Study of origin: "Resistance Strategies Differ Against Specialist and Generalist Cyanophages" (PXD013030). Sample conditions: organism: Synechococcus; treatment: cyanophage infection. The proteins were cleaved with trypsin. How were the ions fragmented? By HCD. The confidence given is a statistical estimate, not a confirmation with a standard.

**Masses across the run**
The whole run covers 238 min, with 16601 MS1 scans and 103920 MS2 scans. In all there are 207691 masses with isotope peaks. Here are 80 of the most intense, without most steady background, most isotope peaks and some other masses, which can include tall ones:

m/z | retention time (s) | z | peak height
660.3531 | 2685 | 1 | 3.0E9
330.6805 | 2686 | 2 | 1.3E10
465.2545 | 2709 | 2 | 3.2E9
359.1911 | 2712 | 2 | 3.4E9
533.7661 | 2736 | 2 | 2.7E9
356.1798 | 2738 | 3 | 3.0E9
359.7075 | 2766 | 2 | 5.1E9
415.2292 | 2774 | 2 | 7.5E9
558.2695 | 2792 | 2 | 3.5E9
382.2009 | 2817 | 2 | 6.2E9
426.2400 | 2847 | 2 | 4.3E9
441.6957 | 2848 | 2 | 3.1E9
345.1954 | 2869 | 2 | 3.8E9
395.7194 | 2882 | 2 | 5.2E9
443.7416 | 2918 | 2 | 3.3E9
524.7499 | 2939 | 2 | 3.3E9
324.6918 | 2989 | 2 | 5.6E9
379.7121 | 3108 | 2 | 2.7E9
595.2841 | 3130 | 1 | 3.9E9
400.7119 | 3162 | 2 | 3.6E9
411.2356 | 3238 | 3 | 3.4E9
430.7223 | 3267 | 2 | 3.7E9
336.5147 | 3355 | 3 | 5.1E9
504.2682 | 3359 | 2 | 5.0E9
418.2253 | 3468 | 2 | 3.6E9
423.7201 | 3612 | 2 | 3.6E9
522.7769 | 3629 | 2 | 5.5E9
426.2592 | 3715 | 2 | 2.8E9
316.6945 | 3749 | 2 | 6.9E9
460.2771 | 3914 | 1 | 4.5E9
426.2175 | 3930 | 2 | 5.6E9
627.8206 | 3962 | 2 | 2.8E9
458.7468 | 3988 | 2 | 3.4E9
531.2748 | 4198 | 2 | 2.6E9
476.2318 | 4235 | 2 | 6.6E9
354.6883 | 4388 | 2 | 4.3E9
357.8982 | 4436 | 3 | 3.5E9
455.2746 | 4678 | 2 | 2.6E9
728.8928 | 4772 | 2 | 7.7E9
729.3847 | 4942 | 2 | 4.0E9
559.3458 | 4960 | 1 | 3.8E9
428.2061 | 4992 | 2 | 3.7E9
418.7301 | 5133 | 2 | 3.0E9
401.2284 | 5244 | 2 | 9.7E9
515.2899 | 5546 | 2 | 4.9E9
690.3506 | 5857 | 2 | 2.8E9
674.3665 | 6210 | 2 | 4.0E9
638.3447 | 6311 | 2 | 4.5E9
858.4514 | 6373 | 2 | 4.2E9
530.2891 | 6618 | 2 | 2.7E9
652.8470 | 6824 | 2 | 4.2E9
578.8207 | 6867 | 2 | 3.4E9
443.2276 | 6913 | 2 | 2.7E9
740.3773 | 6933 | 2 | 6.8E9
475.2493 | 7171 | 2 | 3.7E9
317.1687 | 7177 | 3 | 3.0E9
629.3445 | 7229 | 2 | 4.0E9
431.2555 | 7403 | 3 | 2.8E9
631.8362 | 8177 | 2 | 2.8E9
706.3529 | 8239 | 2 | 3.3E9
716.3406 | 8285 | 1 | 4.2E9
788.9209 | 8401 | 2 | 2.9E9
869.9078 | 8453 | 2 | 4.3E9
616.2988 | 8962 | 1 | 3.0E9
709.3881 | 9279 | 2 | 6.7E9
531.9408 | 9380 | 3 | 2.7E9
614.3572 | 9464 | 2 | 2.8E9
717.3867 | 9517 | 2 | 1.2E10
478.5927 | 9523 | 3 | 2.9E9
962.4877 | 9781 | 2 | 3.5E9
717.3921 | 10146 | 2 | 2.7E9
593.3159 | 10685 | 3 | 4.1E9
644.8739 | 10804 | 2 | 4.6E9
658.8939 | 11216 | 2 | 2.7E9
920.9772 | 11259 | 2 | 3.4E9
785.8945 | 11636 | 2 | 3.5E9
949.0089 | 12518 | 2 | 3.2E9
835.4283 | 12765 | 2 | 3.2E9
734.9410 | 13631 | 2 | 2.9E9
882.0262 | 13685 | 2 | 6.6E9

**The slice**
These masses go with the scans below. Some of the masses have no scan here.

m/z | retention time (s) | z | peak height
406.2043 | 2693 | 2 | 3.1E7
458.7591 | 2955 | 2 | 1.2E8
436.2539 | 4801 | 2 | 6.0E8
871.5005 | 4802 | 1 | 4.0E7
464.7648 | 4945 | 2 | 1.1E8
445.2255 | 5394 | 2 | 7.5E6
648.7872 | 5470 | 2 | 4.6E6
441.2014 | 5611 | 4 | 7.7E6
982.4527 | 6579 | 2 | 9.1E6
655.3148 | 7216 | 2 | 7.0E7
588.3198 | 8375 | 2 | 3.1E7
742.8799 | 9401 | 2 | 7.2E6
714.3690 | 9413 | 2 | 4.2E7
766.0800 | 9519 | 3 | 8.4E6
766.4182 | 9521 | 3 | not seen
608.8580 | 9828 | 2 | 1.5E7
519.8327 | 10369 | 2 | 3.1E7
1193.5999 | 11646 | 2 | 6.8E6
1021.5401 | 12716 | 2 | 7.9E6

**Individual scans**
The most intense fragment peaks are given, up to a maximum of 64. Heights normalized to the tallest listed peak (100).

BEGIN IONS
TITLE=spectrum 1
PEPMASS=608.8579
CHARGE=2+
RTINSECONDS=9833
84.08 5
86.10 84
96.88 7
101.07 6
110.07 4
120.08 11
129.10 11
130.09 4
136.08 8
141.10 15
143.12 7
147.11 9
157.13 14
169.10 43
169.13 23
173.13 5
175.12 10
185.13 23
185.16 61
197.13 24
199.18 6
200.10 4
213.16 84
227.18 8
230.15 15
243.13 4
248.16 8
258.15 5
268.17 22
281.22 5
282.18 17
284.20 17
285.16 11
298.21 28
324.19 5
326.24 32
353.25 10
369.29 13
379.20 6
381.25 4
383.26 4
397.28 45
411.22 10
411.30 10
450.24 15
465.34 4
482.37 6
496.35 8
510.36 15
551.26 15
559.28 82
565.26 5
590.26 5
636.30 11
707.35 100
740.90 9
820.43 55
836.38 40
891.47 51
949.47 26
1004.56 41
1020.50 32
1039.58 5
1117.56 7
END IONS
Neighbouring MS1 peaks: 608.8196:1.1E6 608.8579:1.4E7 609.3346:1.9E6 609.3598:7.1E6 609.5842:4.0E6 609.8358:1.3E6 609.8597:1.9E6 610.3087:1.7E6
Match: VLLALVGTGMSR
Match confidence: 0.99
Peak identities: 175.12 [y1], 551.26 [y5], 707.35 [y7], 820.43 [y8], 891.47 [y9], 1004.56 [y10], 213.16 [b2], 326.24 [b3], 397.28 [b4], 510.36 [b5], 185.16 [a2], 369.29 [a4], 482.37 [a5], 157.13 [internal-LA-CO], 185.13 [internal-LA], 199.18 [internal-LL-CO], 227.18 [internal-LL], 258.15 [internal-VGT], 284.20 [internal-ALV], 298.21 [internal-LLA], 411.30 [internal-LLAL], 86.10 [imm. L/I]

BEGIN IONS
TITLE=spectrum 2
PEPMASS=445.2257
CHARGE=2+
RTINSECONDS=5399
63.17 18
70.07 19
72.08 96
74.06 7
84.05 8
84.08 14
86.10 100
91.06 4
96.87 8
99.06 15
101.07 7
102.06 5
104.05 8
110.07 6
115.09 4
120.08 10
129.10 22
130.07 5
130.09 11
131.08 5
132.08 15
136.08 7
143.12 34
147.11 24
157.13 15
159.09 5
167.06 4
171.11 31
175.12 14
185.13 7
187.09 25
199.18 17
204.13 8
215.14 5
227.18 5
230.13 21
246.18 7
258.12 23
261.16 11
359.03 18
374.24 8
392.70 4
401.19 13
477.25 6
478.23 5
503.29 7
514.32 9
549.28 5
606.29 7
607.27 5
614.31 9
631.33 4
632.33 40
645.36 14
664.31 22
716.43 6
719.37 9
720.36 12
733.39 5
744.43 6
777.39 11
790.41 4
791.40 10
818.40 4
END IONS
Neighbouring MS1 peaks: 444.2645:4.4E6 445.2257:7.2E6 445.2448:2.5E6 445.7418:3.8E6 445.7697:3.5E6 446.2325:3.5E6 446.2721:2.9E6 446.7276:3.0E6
Match: AWEEIGGK
Match confidence: 0.99
Peak identities: 147.11 [y1], 204.13 [y2], 261.16 [y3], 374.24 [y4], 503.29 [y5], 632.33 [y6], 818.40 [y7], 258.12 [b2], 129.10 [y1-H2O], 130.09 [y1-NH3], 614.31 [y6-H2O], 401.19 [y7-NH3(2+)], 230.13 [a2], 84.05 [imm. E-H2O], 84.08 [imm. K-NH3], 86.10 [imm. L/I], 102.06 [imm. E], 159.09 [imm. W]

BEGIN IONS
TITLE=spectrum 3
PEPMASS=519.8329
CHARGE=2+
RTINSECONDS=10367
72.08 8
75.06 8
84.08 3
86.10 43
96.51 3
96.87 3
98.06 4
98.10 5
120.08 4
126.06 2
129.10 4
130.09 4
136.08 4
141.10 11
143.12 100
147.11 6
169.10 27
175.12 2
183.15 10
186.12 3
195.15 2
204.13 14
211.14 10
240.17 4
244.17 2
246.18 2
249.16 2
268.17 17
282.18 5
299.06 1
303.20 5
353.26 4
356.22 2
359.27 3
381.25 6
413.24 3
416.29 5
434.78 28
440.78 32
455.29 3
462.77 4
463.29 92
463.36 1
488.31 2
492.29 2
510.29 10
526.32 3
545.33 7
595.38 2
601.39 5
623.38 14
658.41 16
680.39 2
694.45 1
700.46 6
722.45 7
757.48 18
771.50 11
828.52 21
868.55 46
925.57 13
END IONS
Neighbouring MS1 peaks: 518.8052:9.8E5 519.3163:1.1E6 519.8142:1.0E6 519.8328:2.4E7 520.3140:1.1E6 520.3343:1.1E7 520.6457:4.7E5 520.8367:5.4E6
Match: IPAVLE[Carbamidomethyl]LVK
Match confidence: 0.55
Not ruled out: IPAVLELVK[Carbamidomethyl] (0.10)
The peaks do not settle the modification site.
Peak identities for the leading candidate: 147.11 [y1], 246.18 [y2], 359.27 [y3], 545.33 [y4], 658.41 [y5], 757.48 [y6], 828.52 [y7], 925.57 [y8], 463.29 [y8(2+)], 211.14 [b2], 282.18 [b3], 381.25 [b4], 680.39 [b6], 129.10 [y1-H2O], 130.09 [y1-NH3], 183.15 [a2], 353.26 [a4], 268.17 [internal-PAV], 413.24 [internal-LE[Carbamidomethyl]L], 72.08 [imm. V], 84.08 [imm. K-NH3], 86.10 [imm. L/I]

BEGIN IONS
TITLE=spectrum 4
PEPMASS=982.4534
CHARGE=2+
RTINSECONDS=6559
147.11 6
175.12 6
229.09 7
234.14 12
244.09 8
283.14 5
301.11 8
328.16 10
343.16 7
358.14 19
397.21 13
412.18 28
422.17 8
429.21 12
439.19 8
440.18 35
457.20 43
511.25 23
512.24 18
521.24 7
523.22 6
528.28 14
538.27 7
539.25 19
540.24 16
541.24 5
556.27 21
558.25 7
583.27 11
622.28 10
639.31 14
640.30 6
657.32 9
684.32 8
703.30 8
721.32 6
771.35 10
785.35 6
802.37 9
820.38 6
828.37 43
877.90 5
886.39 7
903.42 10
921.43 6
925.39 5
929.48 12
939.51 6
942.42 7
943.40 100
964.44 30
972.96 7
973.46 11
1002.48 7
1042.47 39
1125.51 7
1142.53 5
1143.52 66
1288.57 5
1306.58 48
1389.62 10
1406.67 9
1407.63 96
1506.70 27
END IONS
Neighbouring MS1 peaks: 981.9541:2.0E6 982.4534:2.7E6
Match: VGGNEVTYTVN[Deamidated]GSTADYSK via the M+1 peak
Match confidence: 0.90
Peak identities: 147.11 [y1], 234.14 [y2], 397.21 [y3], 512.24 [y4], 583.27 [y5], 684.32 [y6], 771.35 [y7], 828.37 [y8], 943.40 [y9], 1042.47 [y10], 1143.52 [y11], 1306.58 [y12], 1407.63 [y13], 1506.70 [y14], 328.16 [b4], 457.20 [b5], 556.27 [b6], 657.32 [b7], 820.38 [b8], 921.43 [b9], 925.39 [y9-H2O], 1125.51 [y11-H2O], 1288.57 [y12-H2O], 1389.62 [y13-H2O], 439.19 [b5-H2O], 440.18 [b5-NH3], 538.27 [b6-H2O], 539.25 [b6-NH3], 639.31 [b7-H2O], 640.30 [b7-NH3], 802.37 [b8-H2O], 903.42 [b9-H2O], 1002.48 [b10-H2O], 429.21 [a5], 528.28 [a6], 229.09 [internal-GGN], 244.09 [internal-NE], 301.11 [internal-GNE], 343.16 [internal-NEV], 358.14 [internal-GGNE]

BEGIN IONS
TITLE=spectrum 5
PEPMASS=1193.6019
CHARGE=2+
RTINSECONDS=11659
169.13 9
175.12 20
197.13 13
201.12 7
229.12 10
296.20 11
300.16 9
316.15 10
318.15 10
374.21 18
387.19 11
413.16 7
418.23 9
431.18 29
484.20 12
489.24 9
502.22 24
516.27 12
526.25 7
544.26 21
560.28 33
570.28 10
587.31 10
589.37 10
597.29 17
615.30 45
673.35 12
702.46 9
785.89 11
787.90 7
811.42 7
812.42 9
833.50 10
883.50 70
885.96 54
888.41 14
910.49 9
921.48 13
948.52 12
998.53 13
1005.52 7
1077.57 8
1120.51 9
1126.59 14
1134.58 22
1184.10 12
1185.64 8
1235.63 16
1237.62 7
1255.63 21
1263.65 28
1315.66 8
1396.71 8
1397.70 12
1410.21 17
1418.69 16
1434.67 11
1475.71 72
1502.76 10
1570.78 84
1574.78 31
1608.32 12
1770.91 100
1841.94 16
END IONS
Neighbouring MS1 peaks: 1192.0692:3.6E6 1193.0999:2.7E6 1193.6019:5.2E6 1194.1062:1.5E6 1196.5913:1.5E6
Match: SDLDLAPVVGYEQDPLIADQAR via the M+1 peak
Match confidence: 0.99
Peak identities: 175.12 [y1], 374.21 [y3], 489.24 [y4], 560.28 [y5], 883.50 [y8], 998.53 [y9], 1126.59 [y10], 1255.63 [y11], 1418.69 [y12], 1475.71 [y13], 1574.78 [y14], 787.90 [y14(2+)], 1770.91 [y16], 885.96 [y16(2+)], 1841.94 [y17], 921.48 [y17(2+)], 316.15 [b3], 431.18 [b4], 544.26 [b5], 615.30 [b6], 811.42 [b8], 910.49 [b9], 1237.62 [y11-H2O], 413.16 [b4-H2O], 526.25 [b5-H2O], 597.29 [b6-H2O], 1184.10 [precursor-H2O(2+)], 169.13 [internal-PV-CO], 197.13 [internal-PV], 201.12 [internal-DL-CO], 229.12 [internal-DL], 296.20 [internal-PVV], 300.16 [internal-DLA]

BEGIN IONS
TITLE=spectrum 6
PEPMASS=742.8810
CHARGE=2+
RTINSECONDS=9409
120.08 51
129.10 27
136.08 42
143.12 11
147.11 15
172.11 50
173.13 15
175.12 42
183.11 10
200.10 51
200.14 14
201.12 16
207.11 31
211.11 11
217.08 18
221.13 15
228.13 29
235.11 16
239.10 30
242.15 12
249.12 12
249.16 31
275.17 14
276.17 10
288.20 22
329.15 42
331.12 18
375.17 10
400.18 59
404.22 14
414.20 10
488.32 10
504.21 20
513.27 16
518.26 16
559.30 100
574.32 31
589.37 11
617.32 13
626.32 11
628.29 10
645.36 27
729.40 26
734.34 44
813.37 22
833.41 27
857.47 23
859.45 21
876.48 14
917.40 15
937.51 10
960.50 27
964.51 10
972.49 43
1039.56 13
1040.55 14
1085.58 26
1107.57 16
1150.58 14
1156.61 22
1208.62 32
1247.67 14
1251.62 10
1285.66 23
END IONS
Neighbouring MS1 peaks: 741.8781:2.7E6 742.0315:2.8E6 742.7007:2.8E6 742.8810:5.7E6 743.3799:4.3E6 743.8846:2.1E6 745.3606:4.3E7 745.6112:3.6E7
Match: [Carbamidomethyl]-AAEALDQGLPWTR
Match confidence: 0.75
Peak identities: 175.12 [y1], 276.17 [y2], 559.30 [y4], 729.40 [y6], 857.47 [y7], 972.49 [y8], 1085.58 [y9], 1156.61 [y10], 1285.66 [y11], 200.10 [b2], 329.15 [b3], 400.18 [b4], 513.27 [b5], 628.29 [b6], 813.37 [b8], 172.11 [a2], 414.20 [internal-LDQG]

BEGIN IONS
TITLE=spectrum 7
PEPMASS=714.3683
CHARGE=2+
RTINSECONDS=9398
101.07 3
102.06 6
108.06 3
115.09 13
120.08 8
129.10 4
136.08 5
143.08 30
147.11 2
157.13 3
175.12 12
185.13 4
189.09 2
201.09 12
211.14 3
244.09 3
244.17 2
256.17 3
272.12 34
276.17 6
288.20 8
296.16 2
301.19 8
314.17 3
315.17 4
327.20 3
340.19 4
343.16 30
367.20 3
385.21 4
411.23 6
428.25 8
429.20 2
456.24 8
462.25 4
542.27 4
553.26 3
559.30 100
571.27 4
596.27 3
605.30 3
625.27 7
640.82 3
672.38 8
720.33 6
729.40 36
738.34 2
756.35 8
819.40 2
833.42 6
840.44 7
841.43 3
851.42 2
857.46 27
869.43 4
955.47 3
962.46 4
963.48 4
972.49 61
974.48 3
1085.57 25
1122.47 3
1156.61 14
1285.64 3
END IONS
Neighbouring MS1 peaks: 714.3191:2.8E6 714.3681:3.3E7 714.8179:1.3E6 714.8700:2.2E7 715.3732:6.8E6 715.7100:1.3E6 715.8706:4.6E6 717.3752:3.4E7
Match: AAEALDQGLPWTR
Match confidence: 0.99
Peak identities: 175.12 [y1], 276.17 [y2], 462.25 [y3], 559.30 [y4], 672.38 [y5], 729.40 [y6], 857.46 [y7], 972.49 [y8], 1085.57 [y9], 1156.61 [y10], 1285.64 [y11], 143.08 [b2], 272.12 [b3], 343.16 [b4], 456.24 [b5], 571.27 [b6], 756.35 [b8], 869.43 [b9], 542.27 [y4-NH3], 840.44 [y7-NH3], 955.47 [y8-NH3], 553.26 [b6-H2O], 738.34 [b8-H2O], 115.09 [a2], 315.17 [a4], 428.25 [a5], 157.13 [internal-AL-CO], 185.13 [internal-AL], 201.09 [internal-AE], 211.14 [internal-LP], 244.09 [internal-DQ], 296.16 [internal-EAL-H2O], 314.17 [internal-EAL], 385.21 [internal-AEAL], 429.20 [internal-EALD], 101.07 [imm. Q], 102.06 [imm. E]

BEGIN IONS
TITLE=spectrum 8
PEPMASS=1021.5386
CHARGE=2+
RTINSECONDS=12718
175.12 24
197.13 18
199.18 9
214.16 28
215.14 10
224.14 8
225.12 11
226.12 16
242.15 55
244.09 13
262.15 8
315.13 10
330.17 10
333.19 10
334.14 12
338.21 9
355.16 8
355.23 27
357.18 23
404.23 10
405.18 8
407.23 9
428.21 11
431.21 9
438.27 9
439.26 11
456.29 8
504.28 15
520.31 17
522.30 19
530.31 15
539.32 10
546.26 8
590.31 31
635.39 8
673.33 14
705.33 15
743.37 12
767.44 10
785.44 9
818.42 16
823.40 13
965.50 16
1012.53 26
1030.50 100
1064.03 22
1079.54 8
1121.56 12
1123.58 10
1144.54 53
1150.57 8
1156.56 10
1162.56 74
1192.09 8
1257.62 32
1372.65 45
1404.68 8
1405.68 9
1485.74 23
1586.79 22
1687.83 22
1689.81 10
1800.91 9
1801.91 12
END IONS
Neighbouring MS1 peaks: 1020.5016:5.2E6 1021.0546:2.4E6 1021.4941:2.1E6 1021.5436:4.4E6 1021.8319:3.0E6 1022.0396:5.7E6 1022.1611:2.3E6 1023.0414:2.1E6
Match: QLLTTLDLNPDLDWAASR
Match confidence: 0.90
Peak identities: 175.12 [y1], 262.15 [y2], 333.19 [y3], 404.23 [y4], 590.31 [y5], 705.33 [y6], 818.42 [y7], 1030.50 [y9], 1144.54 [y10], 1257.62 [y11], 1372.65 [y12], 1485.74 [y13], 743.37 [y13(2+)], 1586.79 [y14], 1687.83 [y15], 1800.91 [y16], 242.15 [b2], 355.23 [b3], 456.29 [b4], 785.44 [b7], 224.14 [b2-H2O], 225.12 [b2-NH3], 338.21 [b3-NH3], 438.27 [b4-H2O], 439.26 [b4-NH3], 539.32 [b5-H2O], 767.44 [b7-H2O], 214.16 [a2], 1012.53 [precursor-H2O(2+)], 197.13 [internal-LT-H2O], 215.14 [internal-LT], 330.17 [internal-TLD], 431.21 [internal-TTLD], 1801.91 [y16 isotope]

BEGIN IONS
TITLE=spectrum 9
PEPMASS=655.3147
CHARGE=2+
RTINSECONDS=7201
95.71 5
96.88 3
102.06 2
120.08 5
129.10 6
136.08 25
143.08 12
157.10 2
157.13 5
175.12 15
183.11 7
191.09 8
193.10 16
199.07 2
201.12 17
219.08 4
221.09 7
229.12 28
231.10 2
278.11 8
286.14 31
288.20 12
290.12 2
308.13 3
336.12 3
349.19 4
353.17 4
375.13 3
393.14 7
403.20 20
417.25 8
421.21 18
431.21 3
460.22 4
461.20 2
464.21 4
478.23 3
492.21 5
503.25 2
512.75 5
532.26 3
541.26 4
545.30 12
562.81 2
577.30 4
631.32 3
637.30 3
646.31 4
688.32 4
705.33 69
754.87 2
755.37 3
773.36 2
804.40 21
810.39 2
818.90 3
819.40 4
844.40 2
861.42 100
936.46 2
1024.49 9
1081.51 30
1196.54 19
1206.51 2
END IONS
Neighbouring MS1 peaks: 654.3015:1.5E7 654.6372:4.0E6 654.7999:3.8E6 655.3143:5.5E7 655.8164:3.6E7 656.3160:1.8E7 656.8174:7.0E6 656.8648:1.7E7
Match: LDGYGVC[Carbamidomethyl]QELR
Match confidence: 0.99
Peak identities: 175.12 [y1], 288.20 [y2], 417.25 [y3], 545.30 [y4], 705.33 [y5], 353.17 [y5(2+)], 804.40 [y6], 861.42 [y7], 431.21 [y7(2+)], 1024.49 [y8], 512.75 [y8(2+)], 1081.51 [y9], 541.26 [y9(2+)], 1196.54 [y10], 229.12 [b2], 286.14 [b3], 688.32 [y5-NH3], 844.40 [y7-NH3], 532.26 [y9-H2O(2+)], 201.12 [a2], 646.31 [precursor-H2O(2+)], 129.10 [internal-GV-CO], 157.10 [internal-GV], 193.10 [internal-GY-CO], 221.09 [internal-GY], 278.11 [internal-GYG], 336.12 [internal-DGY], 393.14 [internal-DGYG], 102.06 [imm. E], 136.08 [imm. Y]

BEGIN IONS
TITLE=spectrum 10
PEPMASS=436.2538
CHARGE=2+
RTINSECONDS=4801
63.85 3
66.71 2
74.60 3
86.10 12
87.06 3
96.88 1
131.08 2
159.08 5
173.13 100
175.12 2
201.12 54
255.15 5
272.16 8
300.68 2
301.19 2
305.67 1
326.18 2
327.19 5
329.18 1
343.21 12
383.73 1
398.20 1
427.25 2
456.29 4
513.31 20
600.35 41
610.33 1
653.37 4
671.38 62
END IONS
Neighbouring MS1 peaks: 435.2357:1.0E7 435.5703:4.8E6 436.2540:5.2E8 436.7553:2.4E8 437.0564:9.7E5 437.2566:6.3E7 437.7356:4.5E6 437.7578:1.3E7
Match: SLASGIAPR
Match confidence: 0.99
Peak identities: 175.12 [y1], 343.21 [y3], 456.29 [y4], 513.31 [y5], 300.68 [y6(2+)], 671.38 [y7], 201.12 [b2], 272.16 [b3], 255.15 [y2-NH3], 326.18 [y3-NH3], 653.37 [y7-H2O], 327.19 [y7-H2O(2+)], 383.73 [y8-H2O(2+)], 398.20 [b5-H2O], 173.13 [a2], 427.25 [precursor-H2O(2+)], 131.08 [internal-AS-CO], 159.08 [internal-AS], 329.18 [internal-LASG], 86.10 [imm. L/I]

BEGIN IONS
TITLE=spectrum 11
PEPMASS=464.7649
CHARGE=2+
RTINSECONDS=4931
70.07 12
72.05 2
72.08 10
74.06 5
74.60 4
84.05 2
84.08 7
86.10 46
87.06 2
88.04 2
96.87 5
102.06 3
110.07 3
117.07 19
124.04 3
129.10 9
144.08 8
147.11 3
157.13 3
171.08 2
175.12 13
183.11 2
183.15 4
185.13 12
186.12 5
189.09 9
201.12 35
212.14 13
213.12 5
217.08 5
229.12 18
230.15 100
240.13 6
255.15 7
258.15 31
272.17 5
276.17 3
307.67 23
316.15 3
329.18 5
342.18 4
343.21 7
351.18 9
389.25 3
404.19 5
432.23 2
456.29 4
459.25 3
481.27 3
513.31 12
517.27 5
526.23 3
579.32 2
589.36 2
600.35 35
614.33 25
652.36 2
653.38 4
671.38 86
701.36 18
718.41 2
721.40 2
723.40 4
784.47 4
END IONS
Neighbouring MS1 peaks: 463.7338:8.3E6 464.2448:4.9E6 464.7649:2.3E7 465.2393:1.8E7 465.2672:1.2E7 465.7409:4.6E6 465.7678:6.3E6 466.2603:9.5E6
Compared with scan 10, this peptide measures about 57.02 Da heavier. Shared peaks include scan 10's y1, y3, y4, y5 and y7. Shifted by that mass: that scan's b2 to 258.15, b3 to 329.18.
Match: [Carbamidomethyl]-SLASGIAPR
Match confidence: 0.80
Peak identities: 175.12 [y1], 272.17 [y2], 343.21 [y3], 456.29 [y4], 513.31 [y5], 600.35 [y6], 671.38 [y7], 784.47 [y8], 258.15 [b2], 329.18 [b3], 255.15 [y2-NH3], 653.38 [y7-H2O], 240.13 [b2-H2O], 117.07 [a1], 230.15 [a2], 157.13 [internal-LA-CO], 185.13 [internal-LA], 70.07 [imm. P], 86.10 [imm. L/I]

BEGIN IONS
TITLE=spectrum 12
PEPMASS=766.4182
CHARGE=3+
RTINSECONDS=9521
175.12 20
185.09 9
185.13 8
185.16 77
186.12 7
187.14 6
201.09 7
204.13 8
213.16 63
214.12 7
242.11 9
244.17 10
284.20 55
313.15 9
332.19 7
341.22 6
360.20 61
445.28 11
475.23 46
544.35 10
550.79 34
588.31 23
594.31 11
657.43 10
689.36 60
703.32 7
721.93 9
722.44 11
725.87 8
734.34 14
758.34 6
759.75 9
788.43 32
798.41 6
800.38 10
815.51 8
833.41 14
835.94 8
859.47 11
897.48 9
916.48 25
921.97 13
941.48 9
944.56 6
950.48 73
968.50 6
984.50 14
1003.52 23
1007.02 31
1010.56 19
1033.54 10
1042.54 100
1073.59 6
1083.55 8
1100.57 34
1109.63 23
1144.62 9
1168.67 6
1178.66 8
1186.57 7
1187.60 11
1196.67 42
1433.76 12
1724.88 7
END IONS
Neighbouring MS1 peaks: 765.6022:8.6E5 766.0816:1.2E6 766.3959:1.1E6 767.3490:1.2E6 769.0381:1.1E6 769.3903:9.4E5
Match: VIAIGGDRVEVSPSGAVTLN[Deamidated]GQR via the M+1 peak
Match confidence: 0.80
Peak identities: 175.12 [y1], 360.20 [y3], 475.23 [y4], 588.31 [y5], 689.36 [y6], 788.43 [y7], 859.47 [y8], 916.48 [y9], 1003.52 [y10], 1100.57 [y11], 550.79 [y11(2+)], 1187.60 [y12], 594.31 [y12(2+)], 835.94 [y16(2+)], 921.97 [y18(2+)], 950.48 [y19(2+)], 1007.02 [y20(2+)], 1042.54 [y21(2+)], 213.16 [b2], 284.20 [b3], 1010.56 [b10], 1109.63 [b11], 1196.67 [b12], 1083.55 [y11-NH3], 941.48 [y19-H2O(2+)], 1033.54 [y21-H2O(2+)], 1178.66 [b12-H2O], 185.16 [a2], 1168.67 [a12], 185.09 [internal-SP], 185.13 [internal-IA], 242.11 [internal-PSG], 313.15 [internal-PSGA]

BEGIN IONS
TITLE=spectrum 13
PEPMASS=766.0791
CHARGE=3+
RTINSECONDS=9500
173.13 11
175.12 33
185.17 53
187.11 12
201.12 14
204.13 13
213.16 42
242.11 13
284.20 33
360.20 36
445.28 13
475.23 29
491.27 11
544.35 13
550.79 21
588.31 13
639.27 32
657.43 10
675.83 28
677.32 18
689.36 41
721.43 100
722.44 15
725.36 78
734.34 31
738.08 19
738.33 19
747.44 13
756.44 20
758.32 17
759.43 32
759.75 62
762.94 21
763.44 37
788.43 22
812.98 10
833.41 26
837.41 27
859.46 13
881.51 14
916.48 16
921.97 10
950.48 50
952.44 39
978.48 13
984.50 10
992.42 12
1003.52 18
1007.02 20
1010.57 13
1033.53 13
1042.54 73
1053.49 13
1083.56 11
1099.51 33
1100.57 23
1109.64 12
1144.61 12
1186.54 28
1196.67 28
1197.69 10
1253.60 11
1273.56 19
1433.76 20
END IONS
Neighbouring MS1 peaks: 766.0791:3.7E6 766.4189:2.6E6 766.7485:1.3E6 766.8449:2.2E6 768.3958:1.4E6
Match: VIAIGGDRVEVSPSGAVTLN[Deamidated]GQR
Match confidence: 0.99
Peak identities: 175.12 [y1], 360.20 [y3], 475.23 [y4], 588.31 [y5], 689.36 [y6], 788.43 [y7], 859.46 [y8], 916.48 [y9], 1003.52 [y10], 1100.57 [y11], 550.79 [y11(2+)], 921.97 [y18(2+)], 950.48 [y19(2+)], 1007.02 [y20(2+)], 1042.54 [y21(2+)], 213.16 [b2], 284.20 [b3], 881.51 [b9], 1010.57 [b10], 1109.64 [b11], 1196.67 [b12], 1083.56 [y11-NH3], 1033.53 [y21-H2O(2+)], 185.17 [a2], 173.13 [internal-VT-CO], 187.11 [internal-VS], 201.12 [internal-VT], 242.11 [internal-PSG]

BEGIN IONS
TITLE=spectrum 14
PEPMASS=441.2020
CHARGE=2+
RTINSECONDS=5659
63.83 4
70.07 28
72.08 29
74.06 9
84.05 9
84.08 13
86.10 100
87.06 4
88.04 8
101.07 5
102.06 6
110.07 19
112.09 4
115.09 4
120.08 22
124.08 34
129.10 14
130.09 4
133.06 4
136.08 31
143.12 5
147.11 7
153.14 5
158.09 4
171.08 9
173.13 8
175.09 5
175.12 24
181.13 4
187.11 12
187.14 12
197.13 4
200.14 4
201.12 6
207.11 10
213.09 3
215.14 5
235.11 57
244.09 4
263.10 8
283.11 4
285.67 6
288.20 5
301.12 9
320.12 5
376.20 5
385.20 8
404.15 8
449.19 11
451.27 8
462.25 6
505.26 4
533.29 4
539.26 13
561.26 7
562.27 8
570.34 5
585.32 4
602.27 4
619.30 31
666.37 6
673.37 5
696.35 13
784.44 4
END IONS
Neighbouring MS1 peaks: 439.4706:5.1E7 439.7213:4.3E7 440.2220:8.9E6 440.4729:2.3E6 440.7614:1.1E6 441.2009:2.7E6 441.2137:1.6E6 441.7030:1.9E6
Match: no reliable match

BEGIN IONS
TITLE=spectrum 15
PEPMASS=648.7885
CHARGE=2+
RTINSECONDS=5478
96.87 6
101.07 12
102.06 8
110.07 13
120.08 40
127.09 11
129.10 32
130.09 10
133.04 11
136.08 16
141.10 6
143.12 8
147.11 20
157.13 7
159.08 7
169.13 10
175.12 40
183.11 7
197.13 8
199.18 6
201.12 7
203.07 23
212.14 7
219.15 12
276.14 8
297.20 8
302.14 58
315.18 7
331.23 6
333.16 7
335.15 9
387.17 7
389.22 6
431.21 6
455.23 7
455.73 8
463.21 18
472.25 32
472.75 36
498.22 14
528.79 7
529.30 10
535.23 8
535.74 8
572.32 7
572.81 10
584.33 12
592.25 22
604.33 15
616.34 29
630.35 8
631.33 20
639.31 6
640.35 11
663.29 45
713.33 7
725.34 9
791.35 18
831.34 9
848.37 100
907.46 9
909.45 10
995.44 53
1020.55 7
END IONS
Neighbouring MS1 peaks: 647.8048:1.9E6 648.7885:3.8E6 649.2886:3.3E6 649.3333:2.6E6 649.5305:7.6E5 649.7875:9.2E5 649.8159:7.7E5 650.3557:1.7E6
Match: SDVFGQAEQC[Carbamidomethyl]R
Match confidence: 0.99
Peak identities: 175.12 [y1], 335.15 [y2], 463.21 [y3], 592.25 [y4], 663.29 [y5], 791.35 [y6], 848.37 [y7], 995.44 [y8], 498.22 [y8(2+)], 203.07 [b2], 302.14 [b3], 831.34 [y7-NH3], 333.16 [internal-FGQ], 101.07 [imm. Q], 102.06 [imm. E], 120.08 [imm. F], 133.04 [imm. C(cam)]

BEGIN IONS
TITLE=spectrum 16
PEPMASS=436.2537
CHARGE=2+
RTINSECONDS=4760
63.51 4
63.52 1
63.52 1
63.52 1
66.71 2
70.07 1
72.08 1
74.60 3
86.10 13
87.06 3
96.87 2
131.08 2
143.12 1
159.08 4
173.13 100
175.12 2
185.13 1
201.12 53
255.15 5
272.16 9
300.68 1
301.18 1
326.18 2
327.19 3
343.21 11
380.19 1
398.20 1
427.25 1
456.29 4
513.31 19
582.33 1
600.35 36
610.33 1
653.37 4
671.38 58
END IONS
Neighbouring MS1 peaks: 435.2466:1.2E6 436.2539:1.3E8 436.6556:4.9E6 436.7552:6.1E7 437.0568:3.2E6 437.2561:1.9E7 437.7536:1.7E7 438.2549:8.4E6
Same precursor as scan 10. The peaks in common include that scan's b2, b3, y1, y3, y4, y5, y6(2+) and y7.
Match: SLASGIAPR
Match confidence: 0.99
Peak identities: 175.12 [y1], 343.21 [y3], 456.29 [y4], 513.31 [y5], 300.68 [y6(2+)], 671.38 [y7], 201.12 [b2], 272.16 [b3], 255.15 [y2-NH3], 326.18 [y3-NH3], 653.37 [y7-H2O], 327.19 [y7-H2O(2+)], 398.20 [b5-H2O], 173.13 [a2], 427.25 [precursor-H2O(2+)], 131.08 [internal-AS-CO], 159.08 [internal-AS], 185.13 [internal-LA], 70.07 [imm. P], 86.10 [imm. L/I]

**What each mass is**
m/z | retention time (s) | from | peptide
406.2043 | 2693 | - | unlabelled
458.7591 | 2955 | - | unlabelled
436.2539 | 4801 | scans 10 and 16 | SLASGIAPR
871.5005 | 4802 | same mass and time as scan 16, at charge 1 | SLASGIAPR
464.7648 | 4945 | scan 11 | [Carbamidomethyl]-SLASGIAPR (uncertain)
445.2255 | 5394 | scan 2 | AWEEIGGK
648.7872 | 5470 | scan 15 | SDVFGQAEQC[Carbamidomethyl]R
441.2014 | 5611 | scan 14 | unlabelled
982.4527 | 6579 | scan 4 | VGGNEVTYTVN[Deamidated]GSTADYSK via the M+1 peak
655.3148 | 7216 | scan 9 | LDGYGVC[Carbamidomethyl]QELR
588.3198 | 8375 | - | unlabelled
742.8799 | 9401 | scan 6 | [Carbamidomethyl]-AAEALDQGLPWTR (uncertain)
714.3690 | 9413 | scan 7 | AAEALDQGLPWTR
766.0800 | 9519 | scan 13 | VIAIGGDRVEVSPSGAVTLN[Deamidated]GQR
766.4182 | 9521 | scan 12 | VIAIGGDRVEVSPSGAVTLN[Deamidated]GQR via the M+1 peak (uncertain)
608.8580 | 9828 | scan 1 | VLLALVGTGMSR
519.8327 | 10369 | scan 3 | IPAVLE[Carbamidomethyl]LVK (uncertain)
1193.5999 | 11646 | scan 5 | SDLDLAPVVGYEQDPLIADQAR via the M+1 peak
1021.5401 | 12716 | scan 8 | QLLTTLDLNPDLDWAASR